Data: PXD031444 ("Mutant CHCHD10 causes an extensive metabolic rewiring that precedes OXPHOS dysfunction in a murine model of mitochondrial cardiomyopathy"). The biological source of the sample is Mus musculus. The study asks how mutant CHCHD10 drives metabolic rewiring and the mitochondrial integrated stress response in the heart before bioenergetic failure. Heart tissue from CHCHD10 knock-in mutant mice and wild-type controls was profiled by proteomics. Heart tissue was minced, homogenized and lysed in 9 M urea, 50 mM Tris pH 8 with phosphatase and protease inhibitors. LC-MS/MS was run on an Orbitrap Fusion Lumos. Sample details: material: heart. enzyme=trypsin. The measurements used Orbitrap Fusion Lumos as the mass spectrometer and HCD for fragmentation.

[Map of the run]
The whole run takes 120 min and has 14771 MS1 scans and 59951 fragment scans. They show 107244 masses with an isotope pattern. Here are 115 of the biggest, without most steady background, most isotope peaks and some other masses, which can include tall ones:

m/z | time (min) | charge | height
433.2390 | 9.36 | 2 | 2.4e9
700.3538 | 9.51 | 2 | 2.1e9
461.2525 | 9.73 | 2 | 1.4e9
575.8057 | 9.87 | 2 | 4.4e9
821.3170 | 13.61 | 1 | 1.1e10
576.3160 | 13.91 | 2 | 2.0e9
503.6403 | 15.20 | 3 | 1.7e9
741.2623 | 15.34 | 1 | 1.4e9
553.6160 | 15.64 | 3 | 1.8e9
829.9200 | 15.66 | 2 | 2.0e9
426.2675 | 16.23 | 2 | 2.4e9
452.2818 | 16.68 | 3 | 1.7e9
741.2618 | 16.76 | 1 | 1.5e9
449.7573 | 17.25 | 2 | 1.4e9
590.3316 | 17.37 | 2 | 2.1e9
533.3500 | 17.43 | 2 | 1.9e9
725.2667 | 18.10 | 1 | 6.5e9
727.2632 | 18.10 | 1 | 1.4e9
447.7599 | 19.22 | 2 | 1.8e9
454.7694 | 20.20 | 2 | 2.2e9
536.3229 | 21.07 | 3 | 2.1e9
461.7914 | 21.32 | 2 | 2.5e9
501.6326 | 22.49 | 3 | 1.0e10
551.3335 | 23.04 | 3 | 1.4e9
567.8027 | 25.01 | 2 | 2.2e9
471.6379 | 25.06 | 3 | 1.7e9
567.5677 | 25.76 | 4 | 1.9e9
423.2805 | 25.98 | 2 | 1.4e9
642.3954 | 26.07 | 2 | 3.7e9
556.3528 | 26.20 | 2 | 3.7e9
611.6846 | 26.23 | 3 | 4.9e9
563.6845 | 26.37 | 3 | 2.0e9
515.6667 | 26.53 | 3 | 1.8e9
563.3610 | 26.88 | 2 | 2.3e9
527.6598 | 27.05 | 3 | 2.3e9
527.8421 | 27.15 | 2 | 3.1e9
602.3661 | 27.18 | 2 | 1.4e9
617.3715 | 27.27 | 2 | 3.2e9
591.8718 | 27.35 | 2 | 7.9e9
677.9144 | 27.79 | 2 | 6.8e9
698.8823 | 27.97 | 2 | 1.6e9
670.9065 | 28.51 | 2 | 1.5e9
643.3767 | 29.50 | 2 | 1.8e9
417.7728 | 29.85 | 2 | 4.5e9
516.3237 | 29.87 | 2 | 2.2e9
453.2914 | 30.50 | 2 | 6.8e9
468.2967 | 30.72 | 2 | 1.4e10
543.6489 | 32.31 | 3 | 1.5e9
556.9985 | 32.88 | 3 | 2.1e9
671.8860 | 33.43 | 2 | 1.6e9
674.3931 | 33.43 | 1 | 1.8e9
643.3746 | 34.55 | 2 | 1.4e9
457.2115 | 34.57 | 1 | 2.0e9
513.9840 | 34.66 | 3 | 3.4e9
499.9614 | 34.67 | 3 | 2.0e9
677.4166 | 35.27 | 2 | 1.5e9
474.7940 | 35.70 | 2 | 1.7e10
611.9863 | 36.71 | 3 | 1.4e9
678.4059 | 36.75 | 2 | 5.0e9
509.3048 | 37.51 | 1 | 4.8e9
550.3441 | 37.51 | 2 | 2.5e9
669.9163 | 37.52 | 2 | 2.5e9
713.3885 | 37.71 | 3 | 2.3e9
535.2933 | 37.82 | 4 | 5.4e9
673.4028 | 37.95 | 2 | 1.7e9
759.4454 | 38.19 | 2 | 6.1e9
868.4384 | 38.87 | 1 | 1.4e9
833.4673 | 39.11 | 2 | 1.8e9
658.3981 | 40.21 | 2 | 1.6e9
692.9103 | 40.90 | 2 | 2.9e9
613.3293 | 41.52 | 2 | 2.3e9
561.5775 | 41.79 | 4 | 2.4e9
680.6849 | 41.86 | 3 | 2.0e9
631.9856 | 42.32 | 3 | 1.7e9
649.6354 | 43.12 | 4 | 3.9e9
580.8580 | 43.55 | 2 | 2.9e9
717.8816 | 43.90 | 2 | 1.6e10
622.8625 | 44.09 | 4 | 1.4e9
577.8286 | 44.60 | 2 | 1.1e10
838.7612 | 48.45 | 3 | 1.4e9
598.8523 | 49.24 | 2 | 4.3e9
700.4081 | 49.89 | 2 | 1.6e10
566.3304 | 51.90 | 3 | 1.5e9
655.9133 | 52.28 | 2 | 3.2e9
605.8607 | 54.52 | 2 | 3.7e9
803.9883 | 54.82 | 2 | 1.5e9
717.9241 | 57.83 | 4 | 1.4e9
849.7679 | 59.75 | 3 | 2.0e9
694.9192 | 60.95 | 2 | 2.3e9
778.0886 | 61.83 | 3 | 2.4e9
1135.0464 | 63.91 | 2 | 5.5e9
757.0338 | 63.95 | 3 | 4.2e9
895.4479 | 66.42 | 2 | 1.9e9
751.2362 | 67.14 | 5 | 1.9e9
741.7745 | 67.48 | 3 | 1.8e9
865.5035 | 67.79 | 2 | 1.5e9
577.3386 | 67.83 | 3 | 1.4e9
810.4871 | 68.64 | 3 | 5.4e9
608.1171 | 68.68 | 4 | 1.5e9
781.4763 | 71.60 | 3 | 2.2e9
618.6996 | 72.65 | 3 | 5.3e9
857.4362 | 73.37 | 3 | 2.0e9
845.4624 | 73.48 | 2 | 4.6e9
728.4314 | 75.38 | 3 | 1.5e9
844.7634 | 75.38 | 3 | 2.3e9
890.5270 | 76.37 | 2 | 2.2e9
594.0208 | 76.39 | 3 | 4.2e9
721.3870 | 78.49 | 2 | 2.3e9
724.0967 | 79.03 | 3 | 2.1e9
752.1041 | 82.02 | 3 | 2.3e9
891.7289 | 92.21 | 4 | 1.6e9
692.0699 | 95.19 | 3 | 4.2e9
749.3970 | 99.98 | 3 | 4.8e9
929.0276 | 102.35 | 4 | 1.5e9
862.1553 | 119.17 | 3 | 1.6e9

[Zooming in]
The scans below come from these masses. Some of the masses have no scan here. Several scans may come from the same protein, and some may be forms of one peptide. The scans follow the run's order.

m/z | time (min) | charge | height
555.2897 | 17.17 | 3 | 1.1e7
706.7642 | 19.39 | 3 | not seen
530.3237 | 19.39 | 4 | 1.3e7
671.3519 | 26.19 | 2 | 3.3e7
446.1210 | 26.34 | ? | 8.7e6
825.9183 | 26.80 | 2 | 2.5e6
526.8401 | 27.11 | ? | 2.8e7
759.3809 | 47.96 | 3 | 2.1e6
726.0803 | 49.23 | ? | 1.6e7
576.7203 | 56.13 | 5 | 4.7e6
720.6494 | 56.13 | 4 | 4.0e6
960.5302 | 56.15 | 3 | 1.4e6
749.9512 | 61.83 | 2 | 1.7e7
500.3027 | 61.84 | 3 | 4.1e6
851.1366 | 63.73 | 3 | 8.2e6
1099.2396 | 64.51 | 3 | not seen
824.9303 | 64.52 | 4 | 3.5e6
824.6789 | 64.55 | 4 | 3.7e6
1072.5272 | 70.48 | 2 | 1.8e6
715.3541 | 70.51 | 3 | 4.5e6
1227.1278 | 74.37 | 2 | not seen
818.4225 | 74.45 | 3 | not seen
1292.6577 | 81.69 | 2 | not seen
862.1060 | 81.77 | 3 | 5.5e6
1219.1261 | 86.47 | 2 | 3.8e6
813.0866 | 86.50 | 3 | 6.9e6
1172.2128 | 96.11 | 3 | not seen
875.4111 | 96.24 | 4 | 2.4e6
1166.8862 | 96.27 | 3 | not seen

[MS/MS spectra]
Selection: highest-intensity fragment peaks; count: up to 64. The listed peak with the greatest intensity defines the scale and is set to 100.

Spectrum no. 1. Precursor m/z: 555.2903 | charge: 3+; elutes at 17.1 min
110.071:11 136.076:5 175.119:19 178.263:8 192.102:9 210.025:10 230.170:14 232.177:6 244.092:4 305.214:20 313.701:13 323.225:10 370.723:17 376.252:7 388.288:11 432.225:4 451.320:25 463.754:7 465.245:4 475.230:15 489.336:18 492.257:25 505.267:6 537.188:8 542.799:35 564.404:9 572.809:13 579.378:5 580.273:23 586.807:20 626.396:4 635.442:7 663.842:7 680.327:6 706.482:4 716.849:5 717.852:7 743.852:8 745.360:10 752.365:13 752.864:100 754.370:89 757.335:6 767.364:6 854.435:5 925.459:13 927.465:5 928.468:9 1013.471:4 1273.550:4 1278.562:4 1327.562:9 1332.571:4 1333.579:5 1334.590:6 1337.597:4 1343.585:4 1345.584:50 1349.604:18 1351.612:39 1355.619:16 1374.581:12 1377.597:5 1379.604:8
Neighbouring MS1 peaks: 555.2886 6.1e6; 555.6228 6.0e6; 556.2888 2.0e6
Assignment: [+304.2071]-C[+57.0215]DC[+57.0215]K[+304.2071]PGYR [99%]
Protein: Fibrillin-1 (Fbn1, Q61554)
Annotation: 175.12 = y1, 492.26 = y4, 542.80 = y6(2+), 465.25 = b1, 580.27 = b2, 586.81 = b4(2+), 663.84 = b6(2+), 475.23 = y4-NH3, 136.08 = Y immonium, 305.21 = intact tag

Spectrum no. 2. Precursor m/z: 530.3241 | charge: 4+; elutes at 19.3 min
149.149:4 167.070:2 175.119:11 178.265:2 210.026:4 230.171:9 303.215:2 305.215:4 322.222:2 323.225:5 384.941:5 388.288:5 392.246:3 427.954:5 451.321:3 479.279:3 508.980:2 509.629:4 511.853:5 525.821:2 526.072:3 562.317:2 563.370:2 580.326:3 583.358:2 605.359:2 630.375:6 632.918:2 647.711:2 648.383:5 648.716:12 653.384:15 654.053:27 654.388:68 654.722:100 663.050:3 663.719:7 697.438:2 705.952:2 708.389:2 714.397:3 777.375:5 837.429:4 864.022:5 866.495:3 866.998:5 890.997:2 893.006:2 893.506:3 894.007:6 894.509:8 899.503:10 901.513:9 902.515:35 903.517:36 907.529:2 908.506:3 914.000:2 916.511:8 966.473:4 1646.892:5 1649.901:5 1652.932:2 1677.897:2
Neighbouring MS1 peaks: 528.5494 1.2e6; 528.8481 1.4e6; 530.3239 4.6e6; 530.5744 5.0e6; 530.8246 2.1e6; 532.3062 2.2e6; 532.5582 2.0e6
Assignment: [+304.2071]-SSTQEEIK[+304.2071]K[+304.2071]R [90%]
Protein: Cofilin-2 (Cfl2, P45591)
Annotation: 175.12 = y1, 384.94 = y4(3+), 427.95 = y5(3+), 705.95 = y6(2+), 864.02 = y9(2+), 392.25 = b1, 479.28 = b2, 580.33 = b3, 708.39 = b4, 837.43 = b5, 966.47 = b6, 511.85 = y3-NH3(2+), 632.92 = y5-NH3(2+), 697.44 = y6-NH3(2+), 562.32 = b3-H2O, 525.82 = p-H2O(4+), 526.07 = p-NH3(4+), 305.22 = intact tag

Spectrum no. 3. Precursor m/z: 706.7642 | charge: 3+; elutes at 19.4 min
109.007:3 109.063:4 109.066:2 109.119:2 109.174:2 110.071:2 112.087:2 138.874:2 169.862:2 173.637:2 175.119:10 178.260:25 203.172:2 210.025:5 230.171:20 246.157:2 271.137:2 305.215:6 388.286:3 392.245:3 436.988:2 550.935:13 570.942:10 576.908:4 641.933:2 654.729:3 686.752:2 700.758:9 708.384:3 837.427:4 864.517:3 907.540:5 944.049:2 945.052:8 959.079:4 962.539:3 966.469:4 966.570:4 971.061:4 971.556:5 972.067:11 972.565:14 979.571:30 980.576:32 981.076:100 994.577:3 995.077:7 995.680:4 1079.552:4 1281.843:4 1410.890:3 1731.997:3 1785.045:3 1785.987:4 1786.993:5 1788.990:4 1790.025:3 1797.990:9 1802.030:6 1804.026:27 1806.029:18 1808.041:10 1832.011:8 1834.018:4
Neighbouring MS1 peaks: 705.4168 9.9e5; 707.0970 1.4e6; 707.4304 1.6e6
Same neutral mass as scan 2, at another charge and at about the same time. The peaks in common include scan 2's b1, b4, b5, b6 and y1.
Assignment: [+304.2071]-SSTQEEIK[+304.2071]K[+304.2071]R [90%]
Protein: Cofilin-2 (Cfl2, P45591)
Annotation: 175.12 = y1, 576.91 = y4(2+), 1281.84 = y5, 1410.89 = y6, 392.25 = b1, 708.38 = b4, 837.43 = b5, 966.47 = b6, 1079.55 = b7, 700.76 = p-H2O(3+), 112.09 = R-NH3 immonium, 305.22 = intact tag

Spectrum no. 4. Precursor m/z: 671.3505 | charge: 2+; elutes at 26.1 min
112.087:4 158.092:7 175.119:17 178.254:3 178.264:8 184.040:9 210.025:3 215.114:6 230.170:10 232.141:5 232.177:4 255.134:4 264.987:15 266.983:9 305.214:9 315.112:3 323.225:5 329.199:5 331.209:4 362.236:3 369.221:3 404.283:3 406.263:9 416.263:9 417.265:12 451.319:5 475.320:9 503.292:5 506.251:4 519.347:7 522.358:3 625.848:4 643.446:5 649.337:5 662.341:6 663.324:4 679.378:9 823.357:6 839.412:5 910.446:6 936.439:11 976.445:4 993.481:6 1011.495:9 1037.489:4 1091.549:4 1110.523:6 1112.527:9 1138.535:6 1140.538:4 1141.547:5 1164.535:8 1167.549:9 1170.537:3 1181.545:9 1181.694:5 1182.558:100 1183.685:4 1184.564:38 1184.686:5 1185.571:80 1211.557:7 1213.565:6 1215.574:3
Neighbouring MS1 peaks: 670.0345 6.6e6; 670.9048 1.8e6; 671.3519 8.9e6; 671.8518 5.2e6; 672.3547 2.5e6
Assignment: [+304.2071]-TLC[+57.0215]C[+57.0215]ATVGR [99%]
Protein: Fibrillin-1 (Fbn1, Q61554)
Annotation: 175.12 = y1, 232.14 = y2, 331.21 = y3, 503.29 = y5, 663.32 = y6, 823.36 = y7, 936.44 = y8, 406.26 = b1, 519.35 = b2, 679.38 = b3, 839.41 = b4, 910.45 = b5, 1011.50 = b6, 158.09 = y1-NH3, 215.11 = y2-NH3, 993.48 = b6-H2O, 662.34 = p-H2O(2+), 112.09 = R-NH3 immonium, 305.21 = intact tag

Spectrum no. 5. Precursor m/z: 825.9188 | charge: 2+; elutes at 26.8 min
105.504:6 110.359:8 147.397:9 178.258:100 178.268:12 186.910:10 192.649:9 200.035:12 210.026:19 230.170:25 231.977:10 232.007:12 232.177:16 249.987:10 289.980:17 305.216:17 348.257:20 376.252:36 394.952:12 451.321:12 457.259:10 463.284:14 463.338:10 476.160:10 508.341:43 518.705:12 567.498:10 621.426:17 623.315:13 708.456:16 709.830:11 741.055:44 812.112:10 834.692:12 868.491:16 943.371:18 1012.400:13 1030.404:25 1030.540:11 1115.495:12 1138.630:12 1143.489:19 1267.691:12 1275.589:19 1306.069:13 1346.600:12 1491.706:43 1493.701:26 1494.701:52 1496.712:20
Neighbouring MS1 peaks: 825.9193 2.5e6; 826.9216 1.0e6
Assignment: [+304.2071]-ASC[+57.0215]C[+57.0215]C[+57.0215]SLGK[+304.2071] [99%]
Protein: Fibrillin-1 (Fbn1, Q61554)
Annotation: 451.32 = y1, 508.34 = y2, 621.43 = y3, 708.46 = y4, 868.49 = y5, 1275.59 = y8, 376.25 = b1, 463.28 = b2, 623.32 = b3, 943.37 = b5, 1030.40 = b6, 1143.49 = b7, 1012.40 = b6-H2O, 348.26 = a1, 1115.50 = a7, 305.22 = intact tag

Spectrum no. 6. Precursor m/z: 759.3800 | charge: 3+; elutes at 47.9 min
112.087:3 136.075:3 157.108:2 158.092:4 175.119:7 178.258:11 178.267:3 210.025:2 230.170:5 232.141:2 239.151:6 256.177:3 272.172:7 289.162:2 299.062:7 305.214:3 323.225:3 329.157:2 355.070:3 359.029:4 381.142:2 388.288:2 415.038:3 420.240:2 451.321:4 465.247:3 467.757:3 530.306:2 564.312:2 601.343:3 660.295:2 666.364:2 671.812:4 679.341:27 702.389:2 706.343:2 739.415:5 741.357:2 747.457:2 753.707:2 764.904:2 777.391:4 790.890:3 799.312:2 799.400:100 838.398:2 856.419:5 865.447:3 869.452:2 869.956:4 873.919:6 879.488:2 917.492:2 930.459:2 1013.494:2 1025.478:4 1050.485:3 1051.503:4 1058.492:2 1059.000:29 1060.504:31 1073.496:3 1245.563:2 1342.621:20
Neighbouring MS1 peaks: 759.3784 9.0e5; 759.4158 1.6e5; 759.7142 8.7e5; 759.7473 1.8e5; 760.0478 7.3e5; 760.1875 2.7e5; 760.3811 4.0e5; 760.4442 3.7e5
Assignment: [+304.2071]-C[+57.0215]VDVRPGYC[+57.0215]YTALANGR [99%]
Protein: Fibrillin-1 (Fbn1, Q61554)
Annotation: 175.12 = y1, 232.14 = y2, 530.31 = y5, 601.34 = y6, 702.39 = y7, 865.45 = y8, 1025.48 = y9, 1245.56 = y11, 1342.62 = y12, 671.81 = y12(2+), 799.40 = y14(2+), 465.25 = b1, 564.31 = b2, 679.34 = b3, 467.76 = b5(2+), 706.34 = b9(2+), 838.40 = b11(2+), 873.92 = b12(2+), 930.46 = b13(2+), 1051.50 = b16(2+), 157.11 = y1-H2O, 158.09 = y1-NH3, 329.16 = y3-NH3, 741.36 = y13-NH3(2+), 790.89 = y14-NH3(2+), 917.49 = b5-NH3, 753.71 = p-NH3(3+), 256.18 = internal VR, 112.09 = R-NH3 immonium, 136.08 = Y immonium, 305.21 = intact tag

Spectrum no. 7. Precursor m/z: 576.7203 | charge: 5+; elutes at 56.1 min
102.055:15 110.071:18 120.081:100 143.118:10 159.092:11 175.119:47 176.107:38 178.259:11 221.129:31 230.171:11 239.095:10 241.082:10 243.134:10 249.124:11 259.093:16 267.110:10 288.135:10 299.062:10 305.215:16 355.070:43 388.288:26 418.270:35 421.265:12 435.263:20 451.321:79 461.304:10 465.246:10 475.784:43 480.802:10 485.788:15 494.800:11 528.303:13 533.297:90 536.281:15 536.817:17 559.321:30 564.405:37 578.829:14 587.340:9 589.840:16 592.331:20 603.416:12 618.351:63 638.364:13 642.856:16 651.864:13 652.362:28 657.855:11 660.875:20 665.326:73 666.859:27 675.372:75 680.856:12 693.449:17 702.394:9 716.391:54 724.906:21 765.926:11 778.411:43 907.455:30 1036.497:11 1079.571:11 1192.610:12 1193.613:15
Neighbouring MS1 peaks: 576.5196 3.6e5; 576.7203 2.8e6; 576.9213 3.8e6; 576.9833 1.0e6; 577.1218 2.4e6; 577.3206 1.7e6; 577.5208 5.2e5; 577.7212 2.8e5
Assignment: FTGIK[+304.2071]HEWQVNGLDDIK[+304.2071]DR [99%]
Protein: Cofilin-2 (Cfl2, P45591)
Annotation: 175.12 = y1, 418.27 = y4(2+), 475.78 = y5(2+), 533.30 = y6(2+), 589.84 = y7(2+), 618.35 = y8(2+), 675.37 = y9(2+), 724.91 = y10(2+), 249.12 = b2, 494.80 = b6(2+), 559.32 = b7(2+), 652.36 = b8(2+), 716.39 = b9(2+), 765.93 = b10(2+), 1079.57 = b16(2+), 666.86 = y9-NH3(2+), 288.14 = b3-H2O, 221.13 = a2, 267.11 = internal HE, 603.42 = internal GIK[+304.2071], 102.06 = E immonium, 110.07 = H immonium, 120.08 = F immonium, 159.09 = W immonium, 305.22 = intact tag

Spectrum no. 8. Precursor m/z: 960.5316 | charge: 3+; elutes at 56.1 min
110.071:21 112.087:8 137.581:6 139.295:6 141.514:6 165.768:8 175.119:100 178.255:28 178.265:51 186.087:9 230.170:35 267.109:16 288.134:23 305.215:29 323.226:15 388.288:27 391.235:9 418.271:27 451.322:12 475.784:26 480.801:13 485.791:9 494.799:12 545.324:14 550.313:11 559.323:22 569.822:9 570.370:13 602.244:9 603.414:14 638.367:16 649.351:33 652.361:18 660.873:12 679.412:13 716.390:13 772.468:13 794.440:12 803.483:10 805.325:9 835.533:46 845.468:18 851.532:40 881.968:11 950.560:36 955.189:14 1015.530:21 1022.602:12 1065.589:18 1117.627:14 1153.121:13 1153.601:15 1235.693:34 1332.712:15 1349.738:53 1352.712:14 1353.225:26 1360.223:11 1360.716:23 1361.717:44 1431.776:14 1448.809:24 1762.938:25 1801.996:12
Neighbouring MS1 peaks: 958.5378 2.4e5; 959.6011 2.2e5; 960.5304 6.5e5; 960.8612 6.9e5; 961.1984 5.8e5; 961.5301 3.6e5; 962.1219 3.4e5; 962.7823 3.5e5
Same neutral mass as scan 7, at another charge and at about the same time. The peaks in common include scan 7's b6(2+), b7(2+), b8(2+), b9(2+), y1, y4(2+) and y5(2+).
Assignment: FTGIK[+304.2071]HEWQVNGLDDIK[+304.2071]DR [99%]
Protein: Cofilin-2 (Cfl2, P45591)
Annotation: 175.12 = y1, 835.53 = y4, 418.27 = y4(2+), 950.56 = y5, 475.78 = y5(2+), 1065.59 = y6, 1235.69 = y8, 1349.74 = y9, 1448.81 = y10, 1762.94 = y12, 881.97 = y12(2+), 851.53 = b5, 494.80 = b6(2+), 1117.63 = b7, 559.32 = b7(2+), 652.36 = b8(2+), 1431.78 = b9, 716.39 = b9(2+), 1353.23 = b18(2+), 1332.71 = y9-NH3, 288.13 = b3-H2O, 485.79 = b6-H2O(2+), 550.31 = b7-H2O(2+), 267.11 = internal HE, 570.37 = internal K[+304.2071]H, 603.41 = internal GIK[+304.2071], 110.07 = H immonium, 112.09 = R-NH3 immonium, 305.22 = intact tag

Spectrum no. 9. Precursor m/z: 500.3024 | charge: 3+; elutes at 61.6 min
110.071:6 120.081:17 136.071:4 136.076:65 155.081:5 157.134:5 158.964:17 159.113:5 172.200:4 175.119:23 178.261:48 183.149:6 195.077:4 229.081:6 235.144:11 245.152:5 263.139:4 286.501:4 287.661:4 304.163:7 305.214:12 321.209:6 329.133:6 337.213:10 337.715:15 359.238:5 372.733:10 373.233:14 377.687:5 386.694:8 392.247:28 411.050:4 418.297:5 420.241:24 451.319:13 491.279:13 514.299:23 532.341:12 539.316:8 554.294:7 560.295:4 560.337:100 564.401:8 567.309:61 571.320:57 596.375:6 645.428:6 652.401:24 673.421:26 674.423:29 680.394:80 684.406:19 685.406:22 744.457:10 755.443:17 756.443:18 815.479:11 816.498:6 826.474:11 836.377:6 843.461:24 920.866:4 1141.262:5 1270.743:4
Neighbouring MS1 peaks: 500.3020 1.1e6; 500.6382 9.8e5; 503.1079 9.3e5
Assignment: [+304.2071]-SPAIAALGPIER [99%]
Protein: Mitochondrial-processing peptidase subunit beta (Pmpcb, Q9CXT8)
Annotation: 175.12 = y1, 304.16 = y2, 514.30 = y4, 571.32 = y5, 684.41 = y6, 755.44 = y7, 826.47 = y8, 392.25 = b1, 560.34 = b3, 673.42 = b4, 744.46 = b5, 554.29 = y5-NH3, 532.34 = a3, 645.43 = a4, 305.21 = intact tag

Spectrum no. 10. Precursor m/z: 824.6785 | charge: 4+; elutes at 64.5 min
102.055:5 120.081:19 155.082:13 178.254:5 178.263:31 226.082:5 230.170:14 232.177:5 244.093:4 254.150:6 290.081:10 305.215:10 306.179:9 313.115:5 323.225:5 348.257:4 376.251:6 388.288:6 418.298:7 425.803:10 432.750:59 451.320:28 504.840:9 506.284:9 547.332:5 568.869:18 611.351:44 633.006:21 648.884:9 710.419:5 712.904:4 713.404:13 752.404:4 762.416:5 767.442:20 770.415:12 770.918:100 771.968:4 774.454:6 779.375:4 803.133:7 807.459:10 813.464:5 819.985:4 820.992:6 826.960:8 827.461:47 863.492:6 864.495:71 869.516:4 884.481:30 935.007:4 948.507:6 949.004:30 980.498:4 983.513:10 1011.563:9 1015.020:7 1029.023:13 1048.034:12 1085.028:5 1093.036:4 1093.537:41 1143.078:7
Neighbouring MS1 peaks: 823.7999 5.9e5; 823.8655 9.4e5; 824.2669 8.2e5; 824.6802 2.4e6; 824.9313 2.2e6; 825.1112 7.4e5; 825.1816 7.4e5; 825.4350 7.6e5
Assignment: [+304.2071]-IK[+304.2071]GTQC[+57.0215]EDINEC[+57.0215]EVFPGVC[+57.0215]K[+304.2071] [99%]
Protein: Fibrillin-1 (Fbn1, Q61554)
Annotation: 451.32 = y1, 611.35 = y2, 306.18 = y2(2+), 710.42 = y3, 767.44 = y4, 864.50 = y5, 432.75 = y5(2+), 1011.56 = y6, 506.28 = y6(2+), 418.30 = b1, 425.80 = b2(2+), 504.84 = b4(2+), 568.87 = b5(2+), 648.88 = b6(2+), 713.40 = b7(2+), 770.92 = b8(2+), 827.46 = b9(2+), 884.48 = b10(2+), 949.00 = b11(2+), 1029.02 = b12(2+), 1093.54 = b13(2+), 1143.08 = b14(2+), 1085.03 = b13-NH3(2+), 155.08 = internal PG, 226.08 = internal NE-H2O, 244.09 = internal NE, 254.15 = internal PGV, 290.08 = internal C[+57.0215]E, 102.06 = E immonium, 120.08 = F immonium, 305.22 = intact tag

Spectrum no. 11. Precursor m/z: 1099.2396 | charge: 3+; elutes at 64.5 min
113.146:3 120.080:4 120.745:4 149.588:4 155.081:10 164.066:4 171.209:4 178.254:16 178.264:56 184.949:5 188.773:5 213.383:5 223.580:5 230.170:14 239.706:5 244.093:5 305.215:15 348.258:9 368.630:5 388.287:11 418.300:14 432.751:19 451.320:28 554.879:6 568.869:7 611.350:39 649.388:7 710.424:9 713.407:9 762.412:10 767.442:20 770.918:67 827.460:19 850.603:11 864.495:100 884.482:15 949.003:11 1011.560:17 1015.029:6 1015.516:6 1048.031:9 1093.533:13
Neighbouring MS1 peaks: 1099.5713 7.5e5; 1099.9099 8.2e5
The same neutral mass as scan 10, at another charge and at about the same time. Shared peaks include scan 10's b13(2+), y1, y2, y3, y4, y5, y5(2+) and y6.
Assignment: [+304.2071]-IK[+304.2071]GTQC[+57.0215]EDINEC[+57.0215]EVFPGVC[+57.0215]K[+304.2071] [99%]
Protein: Fibrillin-1 (Fbn1, Q61554)
Annotation: 451.32 = y1, 611.35 = y2, 710.42 = y3, 767.44 = y4, 864.50 = y5, 432.75 = y5(2+), 1011.56 = y6, 418.30 = b1, 850.60 = b2, 568.87 = b5(2+), 713.41 = b7(2+), 770.92 = b8(2+), 827.46 = b9(2+), 884.48 = b10(2+), 949.00 = b11(2+), 1093.53 = b13(2+), 762.41 = b8-NH3(2+), 155.08 = internal PG, 244.09 = internal NE, 120.08 = F immonium, 305.22 = intact tag

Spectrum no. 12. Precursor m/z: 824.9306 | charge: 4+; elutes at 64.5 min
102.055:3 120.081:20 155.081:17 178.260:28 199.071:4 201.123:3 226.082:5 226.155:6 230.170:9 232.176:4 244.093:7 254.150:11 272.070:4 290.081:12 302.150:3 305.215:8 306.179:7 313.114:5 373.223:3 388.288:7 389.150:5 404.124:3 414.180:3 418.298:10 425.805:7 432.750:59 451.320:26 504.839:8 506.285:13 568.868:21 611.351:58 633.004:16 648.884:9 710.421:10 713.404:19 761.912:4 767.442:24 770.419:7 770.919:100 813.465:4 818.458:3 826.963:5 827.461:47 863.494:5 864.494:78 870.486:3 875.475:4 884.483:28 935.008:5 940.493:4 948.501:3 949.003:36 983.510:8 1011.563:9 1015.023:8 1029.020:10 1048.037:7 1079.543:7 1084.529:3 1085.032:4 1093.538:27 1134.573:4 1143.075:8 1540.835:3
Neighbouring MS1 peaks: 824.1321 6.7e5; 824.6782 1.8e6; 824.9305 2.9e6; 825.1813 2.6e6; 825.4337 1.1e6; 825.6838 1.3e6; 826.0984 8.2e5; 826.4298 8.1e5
Assignment: [+304.2071]-IK[+304.2071]GTQC[+57.0215]EDINEC[+57.0215]EVFPGVC[+57.0215]K[+304.2071] with an M+1 precursor [99%]
Protein: Fibrillin-1 (Fbn1, Q61554)
Annotation: 451.32 = y1, 611.35 = y2, 306.18 = y2(2+), 710.42 = y3, 767.44 = y4, 864.49 = y5, 432.75 = y5(2+), 1011.56 = y6, 506.29 = y6(2+), 418.30 = b1, 425.81 = b2(2+), 504.84 = b4(2+), 568.87 = b5(2+), 648.88 = b6(2+), 713.40 = b7(2+), 1540.84 = b8, 770.92 = b8(2+), 827.46 = b9(2+), 884.48 = b10(2+), 949.00 = b11(2+), 1029.02 = b12(2+), 1093.54 = b13(2+), 1143.08 = b14(2+), 761.91 = b8-H2O(2+), 818.46 = b9-H2O(2+), 875.48 = b10-H2O(2+), 940.49 = b11-NH3(2+), 1084.53 = b13-H2O(2+), 1085.03 = b13-NH3(2+), 155.08 = internal PG, 226.08 = internal NE-H2O, 244.09 = internal NE, 254.15 = internal PGV, 272.07 = internal C[+57.0215]E-H2O, 290.08 = internal C[+57.0215]E, 302.15 = internal FPG, 389.15 = internal C[+57.0215]EV, 404.12 = internal NEC[+57.0215], 414.18 = internal PGVC[+57.0215], 102.06 = E immonium, 120.08 = F immonium, 305.22 = intact tag

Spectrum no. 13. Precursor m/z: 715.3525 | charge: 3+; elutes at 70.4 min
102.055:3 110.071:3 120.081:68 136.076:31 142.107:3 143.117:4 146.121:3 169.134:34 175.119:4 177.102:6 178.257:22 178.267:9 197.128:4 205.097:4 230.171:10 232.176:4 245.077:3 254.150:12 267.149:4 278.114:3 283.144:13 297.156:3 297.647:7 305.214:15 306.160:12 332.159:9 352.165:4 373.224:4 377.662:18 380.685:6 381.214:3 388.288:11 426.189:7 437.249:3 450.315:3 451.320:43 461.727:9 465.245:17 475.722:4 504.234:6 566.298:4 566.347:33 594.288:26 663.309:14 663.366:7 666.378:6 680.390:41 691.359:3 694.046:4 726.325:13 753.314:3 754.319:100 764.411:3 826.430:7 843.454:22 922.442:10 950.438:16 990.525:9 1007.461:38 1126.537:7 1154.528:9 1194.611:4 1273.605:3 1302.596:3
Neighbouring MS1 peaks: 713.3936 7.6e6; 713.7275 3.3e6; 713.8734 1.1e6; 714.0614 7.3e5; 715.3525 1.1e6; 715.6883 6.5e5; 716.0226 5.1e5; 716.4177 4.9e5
Assignment: [+304.2071]-C[+57.0215]EC[+57.0215]PVGFFYNDK[+304.2071] [99%]
Protein: Fibrillin-1 (Fbn1, Q61554)
Annotation: 451.32 = y1, 566.35 = y2, 680.39 = y3, 843.45 = y4, 990.53 = y5, 1194.61 = y7, 465.25 = b1, 594.29 = b2, 754.32 = b3, 950.44 = b5, 1007.46 = b6, 1154.53 = b7, 663.37 = y3-NH3, 826.43 = y4-NH3, 437.25 = a1, 566.30 = a2, 726.33 = a3, 922.44 = a5, 1126.54 = a7, 169.13 = internal PV-CO, 177.10 = internal GF-CO, 197.13 = internal PV, 205.10 = internal GF, 254.15 = internal PVG, 278.11 = internal YN, 352.17 = internal GFF, 102.06 = E immonium, 120.08 = F immonium, 136.08 = Y immonium, 305.21 = intact tag

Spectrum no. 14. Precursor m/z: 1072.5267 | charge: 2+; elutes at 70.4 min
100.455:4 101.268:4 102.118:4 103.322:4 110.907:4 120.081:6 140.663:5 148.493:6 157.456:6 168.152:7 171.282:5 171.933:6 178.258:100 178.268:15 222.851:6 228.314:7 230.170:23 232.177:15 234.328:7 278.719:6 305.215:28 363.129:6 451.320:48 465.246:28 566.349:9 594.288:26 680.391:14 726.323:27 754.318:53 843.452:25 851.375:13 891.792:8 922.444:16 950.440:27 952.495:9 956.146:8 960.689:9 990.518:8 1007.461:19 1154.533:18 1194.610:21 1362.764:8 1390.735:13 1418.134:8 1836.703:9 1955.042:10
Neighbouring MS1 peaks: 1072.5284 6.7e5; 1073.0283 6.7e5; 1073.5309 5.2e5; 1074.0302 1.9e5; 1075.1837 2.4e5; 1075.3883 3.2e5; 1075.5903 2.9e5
Same neutral mass as scan 13, at another charge and at about the same time. The peaks in common include that scan's b6, b7, y1, y2, y3, y4, y5 and y7.
Assignment: [+304.2071]-C[+57.0215]EC[+57.0215]PVGFFYNDK[+304.2071] [99%]
Protein: Fibrillin-1 (Fbn1, Q61554)
Annotation: 451.32 = y1, 566.35 = y2, 680.39 = y3, 843.45 = y4, 990.52 = y5, 1194.61 = y7, 1390.74 = y9, 465.25 = b1, 594.29 = b2, 754.32 = b3, 851.38 = b4, 950.44 = b5, 1007.46 = b6, 1154.53 = b7, 726.32 = a3, 922.44 = a5, 120.08 = F immonium, 305.22 = intact tag

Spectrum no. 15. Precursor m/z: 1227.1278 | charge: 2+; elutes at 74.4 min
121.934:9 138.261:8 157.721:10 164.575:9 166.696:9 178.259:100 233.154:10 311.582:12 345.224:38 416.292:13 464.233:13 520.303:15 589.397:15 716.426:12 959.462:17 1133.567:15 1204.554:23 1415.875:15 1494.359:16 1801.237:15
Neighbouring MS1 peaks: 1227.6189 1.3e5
Assignment: [+304.2071]-TNM[+15.9949]LLQLDGSTPIC[+57.0215]EDIGR [60%]
Protein: Mitochondrial-processing peptidase subunit beta (Pmpcb, Q9CXT8), if the peptide is right
Annotation: 345.22 = y3, 959.46 = y8, 1204.55 = y11, 520.30 = b2, 716.43 = b4-CH4SO

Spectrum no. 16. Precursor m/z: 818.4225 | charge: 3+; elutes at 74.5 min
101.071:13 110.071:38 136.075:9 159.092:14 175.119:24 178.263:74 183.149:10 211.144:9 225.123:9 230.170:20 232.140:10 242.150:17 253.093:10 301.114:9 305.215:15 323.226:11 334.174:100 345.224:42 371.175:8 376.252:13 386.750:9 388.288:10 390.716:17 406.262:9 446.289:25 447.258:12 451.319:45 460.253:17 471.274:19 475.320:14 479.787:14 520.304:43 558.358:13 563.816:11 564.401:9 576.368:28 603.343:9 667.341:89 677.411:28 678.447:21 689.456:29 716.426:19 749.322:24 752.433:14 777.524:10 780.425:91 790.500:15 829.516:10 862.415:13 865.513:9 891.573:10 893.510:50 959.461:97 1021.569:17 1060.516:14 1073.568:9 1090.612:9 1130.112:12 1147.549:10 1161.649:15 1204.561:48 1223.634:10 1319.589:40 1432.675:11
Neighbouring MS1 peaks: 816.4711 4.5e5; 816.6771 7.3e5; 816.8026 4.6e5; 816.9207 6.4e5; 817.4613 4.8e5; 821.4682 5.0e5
Assignment: [+304.2071]-TNM[+15.9949]LLQLDGSTPIC[+57.0215]EDIGR [90%]
Protein: Mitochondrial-processing peptidase subunit beta (Pmpcb, Q9CXT8)
Annotation: 175.12 = y1, 232.14 = y2, 345.22 = y3, 460.25 = y4, 749.32 = y6, 862.42 = y7, 959.46 = y8, 1060.52 = y9, 1147.55 = y10, 1204.56 = y11, 1319.59 = y12, 1432.68 = y13, 406.26 = b1, 520.30 = b2, 667.34 = b3, 780.43 = b4, 893.51 = b5, 1021.57 = b6, 603.34 = b3-CH4SO, 716.43 = b4-CH4SO, 829.52 = b5-CH4SO, 752.43 = a4, 865.51 = a5, 183.15 = internal PI-CO, 211.14 = internal PI, 242.15 = internal LQ, 371.18 = internal PIC[+57.0215], 101.07 = Q immonium, 305.22 = intact tag
Probable second peptide in the scan: [+304.2071]-GTLTLQGDALSQADVNLK[+304.2071] [z=3] - 451.32 = y1, 564.40 = y2, 576.37 = b3, 677.41 = b4, 678.45 = y3, 790.50 = b5, 1090.61 = b8, 1161.65 = b9

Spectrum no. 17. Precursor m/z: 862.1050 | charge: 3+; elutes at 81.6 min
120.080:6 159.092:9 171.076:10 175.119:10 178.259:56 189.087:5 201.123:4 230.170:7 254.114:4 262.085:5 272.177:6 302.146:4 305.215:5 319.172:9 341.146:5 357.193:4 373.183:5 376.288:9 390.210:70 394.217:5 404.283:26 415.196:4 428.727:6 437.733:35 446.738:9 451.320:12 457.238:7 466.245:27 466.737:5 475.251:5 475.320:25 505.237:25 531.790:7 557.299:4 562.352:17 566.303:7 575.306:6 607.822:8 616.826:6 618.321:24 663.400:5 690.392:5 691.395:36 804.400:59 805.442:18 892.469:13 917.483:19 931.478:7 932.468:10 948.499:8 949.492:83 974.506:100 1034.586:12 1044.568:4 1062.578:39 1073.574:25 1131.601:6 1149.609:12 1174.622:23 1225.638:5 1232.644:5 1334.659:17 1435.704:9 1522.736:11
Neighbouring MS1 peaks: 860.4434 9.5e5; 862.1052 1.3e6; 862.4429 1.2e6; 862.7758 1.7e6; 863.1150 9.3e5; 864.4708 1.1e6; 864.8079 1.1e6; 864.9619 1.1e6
Assignment: [+304.2071]-VASENSGLSTC[+57.0215]TVGLWIDAGSR [99%]
Protein: Mitochondrial-processing peptidase subunit beta (Pmpcb, Q9CXT8)
Annotation: 175.12 = y1, 319.17 = y3, 390.21 = y4, 505.24 = y5, 618.32 = y6, 804.40 = y7, 917.48 = y8, 974.51 = y9, 1073.57 = y10, 1174.62 = y11, 1334.66 = y12, 1435.70 = y13, 1522.74 = y14, 404.28 = b1, 475.32 = b2, 562.35 = b3, 691.40 = b4, 805.44 = b5, 892.47 = b6, 949.49 = b7, 1062.58 = b8, 1149.61 = b9, 302.15 = y3-NH3, 373.18 = y4-NH3, 931.48 = b7-H2O, 932.47 = b7-NH3, 1044.57 = b8-H2O, 1131.60 = b9-H2O, 1232.64 = b10-H2O, 376.29 = a1, 663.40 = a4, 1034.59 = a8, 171.08 = internal ST-H2O, 189.09 = internal ST, 201.12 = internal LS, 262.09 = internal TC[+57.0215], 357.19 = internal GLW, 415.20 = internal WID, 159.09 = W immonium, 305.22 = intact tag

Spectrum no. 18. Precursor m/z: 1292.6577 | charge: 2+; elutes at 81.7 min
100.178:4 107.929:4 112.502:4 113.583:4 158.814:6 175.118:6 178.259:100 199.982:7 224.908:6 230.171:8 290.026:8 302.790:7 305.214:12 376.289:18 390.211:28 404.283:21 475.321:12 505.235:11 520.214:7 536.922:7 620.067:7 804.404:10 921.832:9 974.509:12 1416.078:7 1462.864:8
Same neutral mass as scan 17, in a different charge state and at about the same time. Shared peaks include that scan's b1, b2, y1, y4, y5, y7 and y9.
Assignment: [+304.2071]-VASENSGLSTC[+57.0215]TVGLWIDAGSR [90%]
Protein: Mitochondrial-processing peptidase subunit beta (Pmpcb, Q9CXT8)
Annotation: 175.12 = y1, 390.21 = y4, 505.24 = y5, 804.40 = y7, 974.51 = y9, 404.28 = b1, 475.32 = b2, 376.29 = a1, 305.21 = intact tag

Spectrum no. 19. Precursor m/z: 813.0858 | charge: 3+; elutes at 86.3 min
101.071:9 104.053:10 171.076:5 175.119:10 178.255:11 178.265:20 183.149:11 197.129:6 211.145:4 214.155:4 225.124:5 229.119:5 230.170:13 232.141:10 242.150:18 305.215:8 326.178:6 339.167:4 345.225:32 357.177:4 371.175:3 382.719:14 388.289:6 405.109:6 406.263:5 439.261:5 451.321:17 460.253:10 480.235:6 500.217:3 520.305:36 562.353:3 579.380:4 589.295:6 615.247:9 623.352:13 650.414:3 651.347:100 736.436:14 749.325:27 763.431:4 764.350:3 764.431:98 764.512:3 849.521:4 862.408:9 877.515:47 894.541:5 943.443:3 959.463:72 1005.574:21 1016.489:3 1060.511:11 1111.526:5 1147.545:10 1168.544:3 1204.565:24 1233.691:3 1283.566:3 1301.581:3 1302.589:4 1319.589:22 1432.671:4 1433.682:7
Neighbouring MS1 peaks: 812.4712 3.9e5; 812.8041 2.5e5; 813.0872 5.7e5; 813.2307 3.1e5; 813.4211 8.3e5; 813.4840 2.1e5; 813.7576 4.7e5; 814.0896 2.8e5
Compared with scan 16, the neutral mass is about 16.01 Da lighter. The peaks in common include scan 16's y6, y7, y8, y9, y10, y11, y12 and y13. Moved by the same mass: scan 16's b3 to 651.35, b4 to 764.43, b5 to 877.52, b6 to 1005.57.
Assignment: [+304.2071]-TNMLLQLDGSTPIC[+57.0215]EDIGR [99%]
Protein: Mitochondrial-processing peptidase subunit beta (Pmpcb, Q9CXT8)
Annotation: 175.12 = y1, 232.14 = y2, 345.23 = y3, 460.25 = y4, 589.30 = y5, 749.33 = y6, 862.41 = y7, 959.46 = y8, 480.24 = y8(2+), 1060.51 = y9, 1147.55 = y10, 1204.57 = y11, 1319.59 = y12, 1432.67 = y13, 1016.49 = y18(2+), 406.26 = b1, 520.31 = b2, 651.35 = b3, 764.43 = b4, 877.52 = b5, 1005.57 = b6, 1233.69 = b8, 1301.58 = y12-H2O, 623.35 = a3, 736.44 = a4, 849.52 = a5, 183.15 = internal PI-CO, 211.15 = internal PI, 214.16 = internal LQ-CO, 229.12 = internal LD, 242.15 = internal LQ, 357.18 = internal QLD, 371.18 = internal PIC[+57.0215], 405.11 = internal C[+57.0215]ED, 500.22 = internal PIC[+57.0215]E, 615.25 = internal PIC[+57.0215]ED, 101.07 = Q immonium, 104.05 = M immonium, 305.22 = intact tag, 1302.59 = y12-H2O M+1, 1433.68 = y13 M+1

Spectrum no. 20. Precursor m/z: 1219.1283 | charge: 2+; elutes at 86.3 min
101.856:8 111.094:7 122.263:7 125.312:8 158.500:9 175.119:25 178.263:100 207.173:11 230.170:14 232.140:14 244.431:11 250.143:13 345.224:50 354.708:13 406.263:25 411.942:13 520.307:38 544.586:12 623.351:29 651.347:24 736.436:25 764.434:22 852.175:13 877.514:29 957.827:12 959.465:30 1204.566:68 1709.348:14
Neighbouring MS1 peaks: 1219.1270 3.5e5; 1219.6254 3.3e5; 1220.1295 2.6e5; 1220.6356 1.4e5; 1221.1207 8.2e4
Same neutral mass as scan 19, at another charge and at about the same time. The peaks in common include scan 19's b3, b4, b5, y1, y2, y3, y8 and y11.
Assignment: [+304.2071]-TNMLLQLDGSTPIC[+57.0215]EDIGR [99%]
Protein: Mitochondrial-processing peptidase subunit beta (Pmpcb, Q9CXT8)
Annotation: 175.12 = y1, 232.14 = y2, 345.22 = y3, 959.47 = y8, 1204.57 = y11, 406.26 = b1, 520.31 = b2, 651.35 = b3, 764.43 = b4, 877.51 = b5, 623.35 = a3, 736.44 = a4

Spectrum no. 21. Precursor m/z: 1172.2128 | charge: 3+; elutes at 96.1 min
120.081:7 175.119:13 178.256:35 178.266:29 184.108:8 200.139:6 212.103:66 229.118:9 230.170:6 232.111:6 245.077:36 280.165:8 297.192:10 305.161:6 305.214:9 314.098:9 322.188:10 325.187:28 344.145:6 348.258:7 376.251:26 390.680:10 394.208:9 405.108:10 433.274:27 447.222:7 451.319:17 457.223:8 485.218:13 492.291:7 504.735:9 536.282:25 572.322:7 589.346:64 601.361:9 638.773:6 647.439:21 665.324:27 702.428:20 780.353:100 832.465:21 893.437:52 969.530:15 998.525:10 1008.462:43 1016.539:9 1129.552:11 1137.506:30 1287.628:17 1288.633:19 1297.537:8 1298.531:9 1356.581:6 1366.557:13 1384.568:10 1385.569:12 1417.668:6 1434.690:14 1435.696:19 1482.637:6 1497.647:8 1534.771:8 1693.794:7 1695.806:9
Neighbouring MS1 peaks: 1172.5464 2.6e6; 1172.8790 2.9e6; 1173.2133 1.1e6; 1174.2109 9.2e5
Assignment: [+304.2071]-AC[+57.0215]EDIDEC[+57.0215]SLPNIC[+57.0215]VFGTC[+57.0215]H[+15.9949]NLPGLFR [40%]
Protein: Fibrillin-1 (Fbn1, Q61554), if the peptide is right
Annotation: 175.12 = y1, 322.19 = y2, 492.29 = y4, 589.35 = y5, 702.43 = y6, 969.53 = y8, 1129.55 = y9, 1287.63 = y11, 1434.69 = y12, 1693.79 = y14, 376.25 = b1, 536.28 = b2, 665.32 = b3, 780.35 = b4, 893.44 = b5, 1008.46 = b6, 1137.51 = b7, 1297.54 = b8, 1384.57 = b9, 1497.65 = b10, 305.16 = y2-NH3, 572.32 = y5-NH3, 1417.67 = y12-NH3, 1366.56 = b9-H2O, 348.26 = a1, 1356.58 = a9, 184.11 = internal PN-CO, 212.10 = internal PN, 229.12 = internal DI, 245.08 = internal ED, 325.19 = internal LPN, 344.15 = internal DID, 405.11 = internal C[+57.0215]ED, 485.22 = internal PNIC[+57.0215], 120.08 = F immonium, 305.21 = intact tag, 1288.63 = y11 M+1, 1298.53 = b8 M+1, 1385.57 = b9 M+1, 1435.70 = y12 M+1

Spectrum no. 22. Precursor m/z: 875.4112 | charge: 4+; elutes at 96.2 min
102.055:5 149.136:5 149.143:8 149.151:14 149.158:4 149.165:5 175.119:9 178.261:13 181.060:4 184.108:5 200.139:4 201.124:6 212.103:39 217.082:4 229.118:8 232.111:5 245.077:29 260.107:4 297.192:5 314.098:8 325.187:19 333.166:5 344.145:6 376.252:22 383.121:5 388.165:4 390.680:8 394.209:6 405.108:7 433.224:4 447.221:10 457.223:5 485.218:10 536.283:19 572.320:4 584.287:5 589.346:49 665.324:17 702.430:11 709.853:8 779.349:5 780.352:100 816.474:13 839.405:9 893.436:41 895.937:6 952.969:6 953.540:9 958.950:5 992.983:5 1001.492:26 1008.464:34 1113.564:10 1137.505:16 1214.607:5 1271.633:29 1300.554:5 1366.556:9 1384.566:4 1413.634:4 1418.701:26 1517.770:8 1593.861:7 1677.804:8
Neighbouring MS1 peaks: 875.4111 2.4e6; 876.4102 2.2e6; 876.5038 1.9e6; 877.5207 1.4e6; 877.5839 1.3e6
Assignment: [+304.2071]-AC[+57.0215]EDIDEC[+57.0215]SLPNIC[+57.0215]VFGTC[+57.0215]HNLPGLFR [99%]
Protein: Fibrillin-1 (Fbn1, Q61554)
Annotation: 175.12 = y1, 589.35 = y5, 702.43 = y6, 816.47 = y7, 953.54 = y8, 1113.56 = y9, 1214.61 = y10, 1271.63 = y11, 1418.70 = y12, 709.85 = y12(2+), 1517.77 = y13, 1677.80 = y14, 839.41 = y14(2+), 952.97 = y16(2+), 1001.49 = y17(2+), 376.25 = b1, 536.28 = b2, 665.32 = b3, 780.35 = b4, 893.44 = b5, 1008.46 = b6, 1137.51 = b7, 1384.57 = b9, 572.32 = y5-NH3, 992.98 = y17-NH3(2+), 1366.56 = b9-H2O, 184.11 = internal PN-CO, 201.12 = internal SL, 212.10 = internal PN, 217.08 = internal ED-CO, 229.12 = internal DI, 232.11 = internal C[+57.0215]V-CO, 245.08 = internal ED, 260.11 = internal C[+57.0215]V, 325.19 = internal LPN, 344.15 = internal DID, 388.17 = internal NIC[+57.0215], 405.11 = internal C[+57.0215]ED, 485.22 = internal PNIC[+57.0215], 584.29 = internal PNIC[+57.0215]V, 102.06 = E immonium

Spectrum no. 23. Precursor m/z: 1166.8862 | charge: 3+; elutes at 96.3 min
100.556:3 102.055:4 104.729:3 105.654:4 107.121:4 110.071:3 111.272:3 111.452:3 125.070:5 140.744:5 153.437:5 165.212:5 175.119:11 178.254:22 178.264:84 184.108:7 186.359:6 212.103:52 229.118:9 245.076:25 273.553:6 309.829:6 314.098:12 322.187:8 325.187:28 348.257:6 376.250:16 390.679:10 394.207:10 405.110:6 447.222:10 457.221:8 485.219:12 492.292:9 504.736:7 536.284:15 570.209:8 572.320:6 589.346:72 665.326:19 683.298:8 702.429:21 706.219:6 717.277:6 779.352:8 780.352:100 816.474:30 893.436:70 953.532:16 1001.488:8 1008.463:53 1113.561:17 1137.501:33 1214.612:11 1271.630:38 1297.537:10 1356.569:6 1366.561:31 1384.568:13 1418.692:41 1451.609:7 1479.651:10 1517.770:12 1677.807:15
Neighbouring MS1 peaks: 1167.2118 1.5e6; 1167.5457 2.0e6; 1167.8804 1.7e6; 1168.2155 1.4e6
The same neutral mass as scan 22, in a different charge state and at about the same time. Recurring here: that scan's y8, y9, y10, y11, y12, y13, y14 and y17(2+).
Assignment: [+304.2071]-AC[+57.0215]EDIDEC[+57.0215]SLPNIC[+57.0215]VFGTC[+57.0215]HNLPGLFR [99%]
Protein: Fibrillin-1 (Fbn1, Q61554)
Annotation: 175.12 = y1, 322.19 = y2, 492.29 = y4, 589.35 = y5, 702.43 = y6, 816.47 = y7, 953.53 = y8, 1113.56 = y9, 1214.61 = y10, 1271.63 = y11, 1418.69 = y12, 1517.77 = y13, 1677.81 = y14, 1001.49 = y17(2+), 376.25 = b1, 536.28 = b2, 665.33 = b3, 780.35 = b4, 893.44 = b5, 1008.46 = b6, 1137.50 = b7, 1297.54 = b8, 1384.57 = b9, 572.32 = y5-NH3, 1366.56 = b9-H2O, 1479.65 = b10-H2O, 348.26 = a1, 1356.57 = a9, 184.11 = internal PN-CO, 212.10 = internal PN, 229.12 = internal DI, 245.08 = internal ED, 325.19 = internal LPN, 405.11 = internal C[+57.0215]ED, 485.22 = internal PNIC[+57.0215], 102.06 = E immonium, 110.07 = H immonium

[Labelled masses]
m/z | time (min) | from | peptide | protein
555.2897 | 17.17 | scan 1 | [+304.2071]-C[+57.0215]DC[+57.0215]K[+304.2071]PGYR | Fbn1
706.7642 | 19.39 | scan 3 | [+304.2071]-SSTQEEIK[+304.2071]K[+304.2071]R | Cfl2
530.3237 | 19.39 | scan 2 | [+304.2071]-SSTQEEIK[+304.2071]K[+304.2071]R | Cfl2
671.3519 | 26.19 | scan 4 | [+304.2071]-TLC[+57.0215]C[+57.0215]ATVGR | Fbn1
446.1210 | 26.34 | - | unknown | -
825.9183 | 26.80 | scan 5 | [+304.2071]-ASC[+57.0215]C[+57.0215]C[+57.0215]SLGK[+304.2071] | Fbn1
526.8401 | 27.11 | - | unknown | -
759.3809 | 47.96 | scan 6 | [+304.2071]-C[+57.0215]VDVRPGYC[+57.0215]YTALANGR | Fbn1
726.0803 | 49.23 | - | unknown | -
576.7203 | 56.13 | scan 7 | FTGIK[+304.2071]HEWQVNGLDDIK[+304.2071]DR | Cfl2
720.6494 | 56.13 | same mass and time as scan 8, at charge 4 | FTGIK[+304.2071]HEWQVNGLDDIK[+304.2071]DR | Cfl2
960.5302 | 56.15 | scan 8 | FTGIK[+304.2071]HEWQVNGLDDIK[+304.2071]DR | Cfl2
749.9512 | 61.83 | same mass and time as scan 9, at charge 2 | [+304.2071]-SPAIAALGPIER | Pmpcb
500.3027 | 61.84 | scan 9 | [+304.2071]-SPAIAALGPIER | Pmpcb
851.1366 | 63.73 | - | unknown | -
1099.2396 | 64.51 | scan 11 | [+304.2071]-IK[+304.2071]GTQC[+57.0215]EDINEC[+57.0215]EVFPGVC[+57.0215]K[+304.2071] | Fbn1
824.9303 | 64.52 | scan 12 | [+304.2071]-IK[+304.2071]GTQC[+57.0215]EDINEC[+57.0215]EVFPGVC[+57.0215]K[+304.2071] with an M+1 precursor | Fbn1
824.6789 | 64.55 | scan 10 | [+304.2071]-IK[+304.2071]GTQC[+57.0215]EDINEC[+57.0215]EVFPGVC[+57.0215]K[+304.2071] | Fbn1
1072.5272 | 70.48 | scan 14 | [+304.2071]-C[+57.0215]EC[+57.0215]PVGFFYNDK[+304.2071] | Fbn1
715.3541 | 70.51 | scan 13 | [+304.2071]-C[+57.0215]EC[+57.0215]PVGFFYNDK[+304.2071] | Fbn1
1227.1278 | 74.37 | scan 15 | [+304.2071]-TNM[+15.9949]LLQLDGSTPIC[+57.0215]EDIGR (uncertain) | Pmpcb, if the peptide is right
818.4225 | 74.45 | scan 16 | [+304.2071]-TNM[+15.9949]LLQLDGSTPIC[+57.0215]EDIGR | Pmpcb
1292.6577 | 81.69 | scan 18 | [+304.2071]-VASENSGLSTC[+57.0215]TVGLWIDAGSR | Pmpcb
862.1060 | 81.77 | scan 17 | [+304.2071]-VASENSGLSTC[+57.0215]TVGLWIDAGSR | Pmpcb
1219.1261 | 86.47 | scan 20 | [+304.2071]-TNMLLQLDGSTPIC[+57.0215]EDIGR | Pmpcb
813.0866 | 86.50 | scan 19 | [+304.2071]-TNMLLQLDGSTPIC[+57.0215]EDIGR | Pmpcb
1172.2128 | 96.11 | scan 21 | [+304.2071]-AC[+57.0215]EDIDEC[+57.0215]SLPNIC[+57.0215]VFGTC[+57.0215]H[+15.9949]NLPGLFR (only a guess) | Fbn1, if the peptide is right
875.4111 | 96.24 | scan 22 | [+304.2071]-AC[+57.0215]EDIDEC[+57.0215]SLPNIC[+57.0215]VFGTC[+57.0215]HNLPGLFR | Fbn1
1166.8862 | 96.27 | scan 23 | [+304.2071]-AC[+57.0215]EDIDEC[+57.0215]SLPNIC[+57.0215]VFGTC[+57.0215]HNLPGLFR | Fbn1

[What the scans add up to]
- Scans 1, 4, 5, 6, 10, 11, 12, 13, 14, 22 and 23: 7 peptides of Fibrillin-1 (Fbn1, Q61554). These scans cover residues 207-215, 328-344, 905-924, 1445-1471, 1562-1570, 1793-1804 and 1835-1842 of its 2873 residues. Scan 21 may belong here too.
- Scans 2, 3, 7 and 8: 2 peptides of Cofilin-2 (Cfl2, P45591). These scans cover residues 23-32 and 128-146 of its 166 residues.
- Scans 9, 16, 17, 18, 19 and 20: 3 peptides of Mitochondrial-processing peptidase subunit beta (Pmpcb, Q9CXT8). These scans cover residues 69-90, 406-424 and 462-473 of its 489 residues. Scan 15 may belong here too.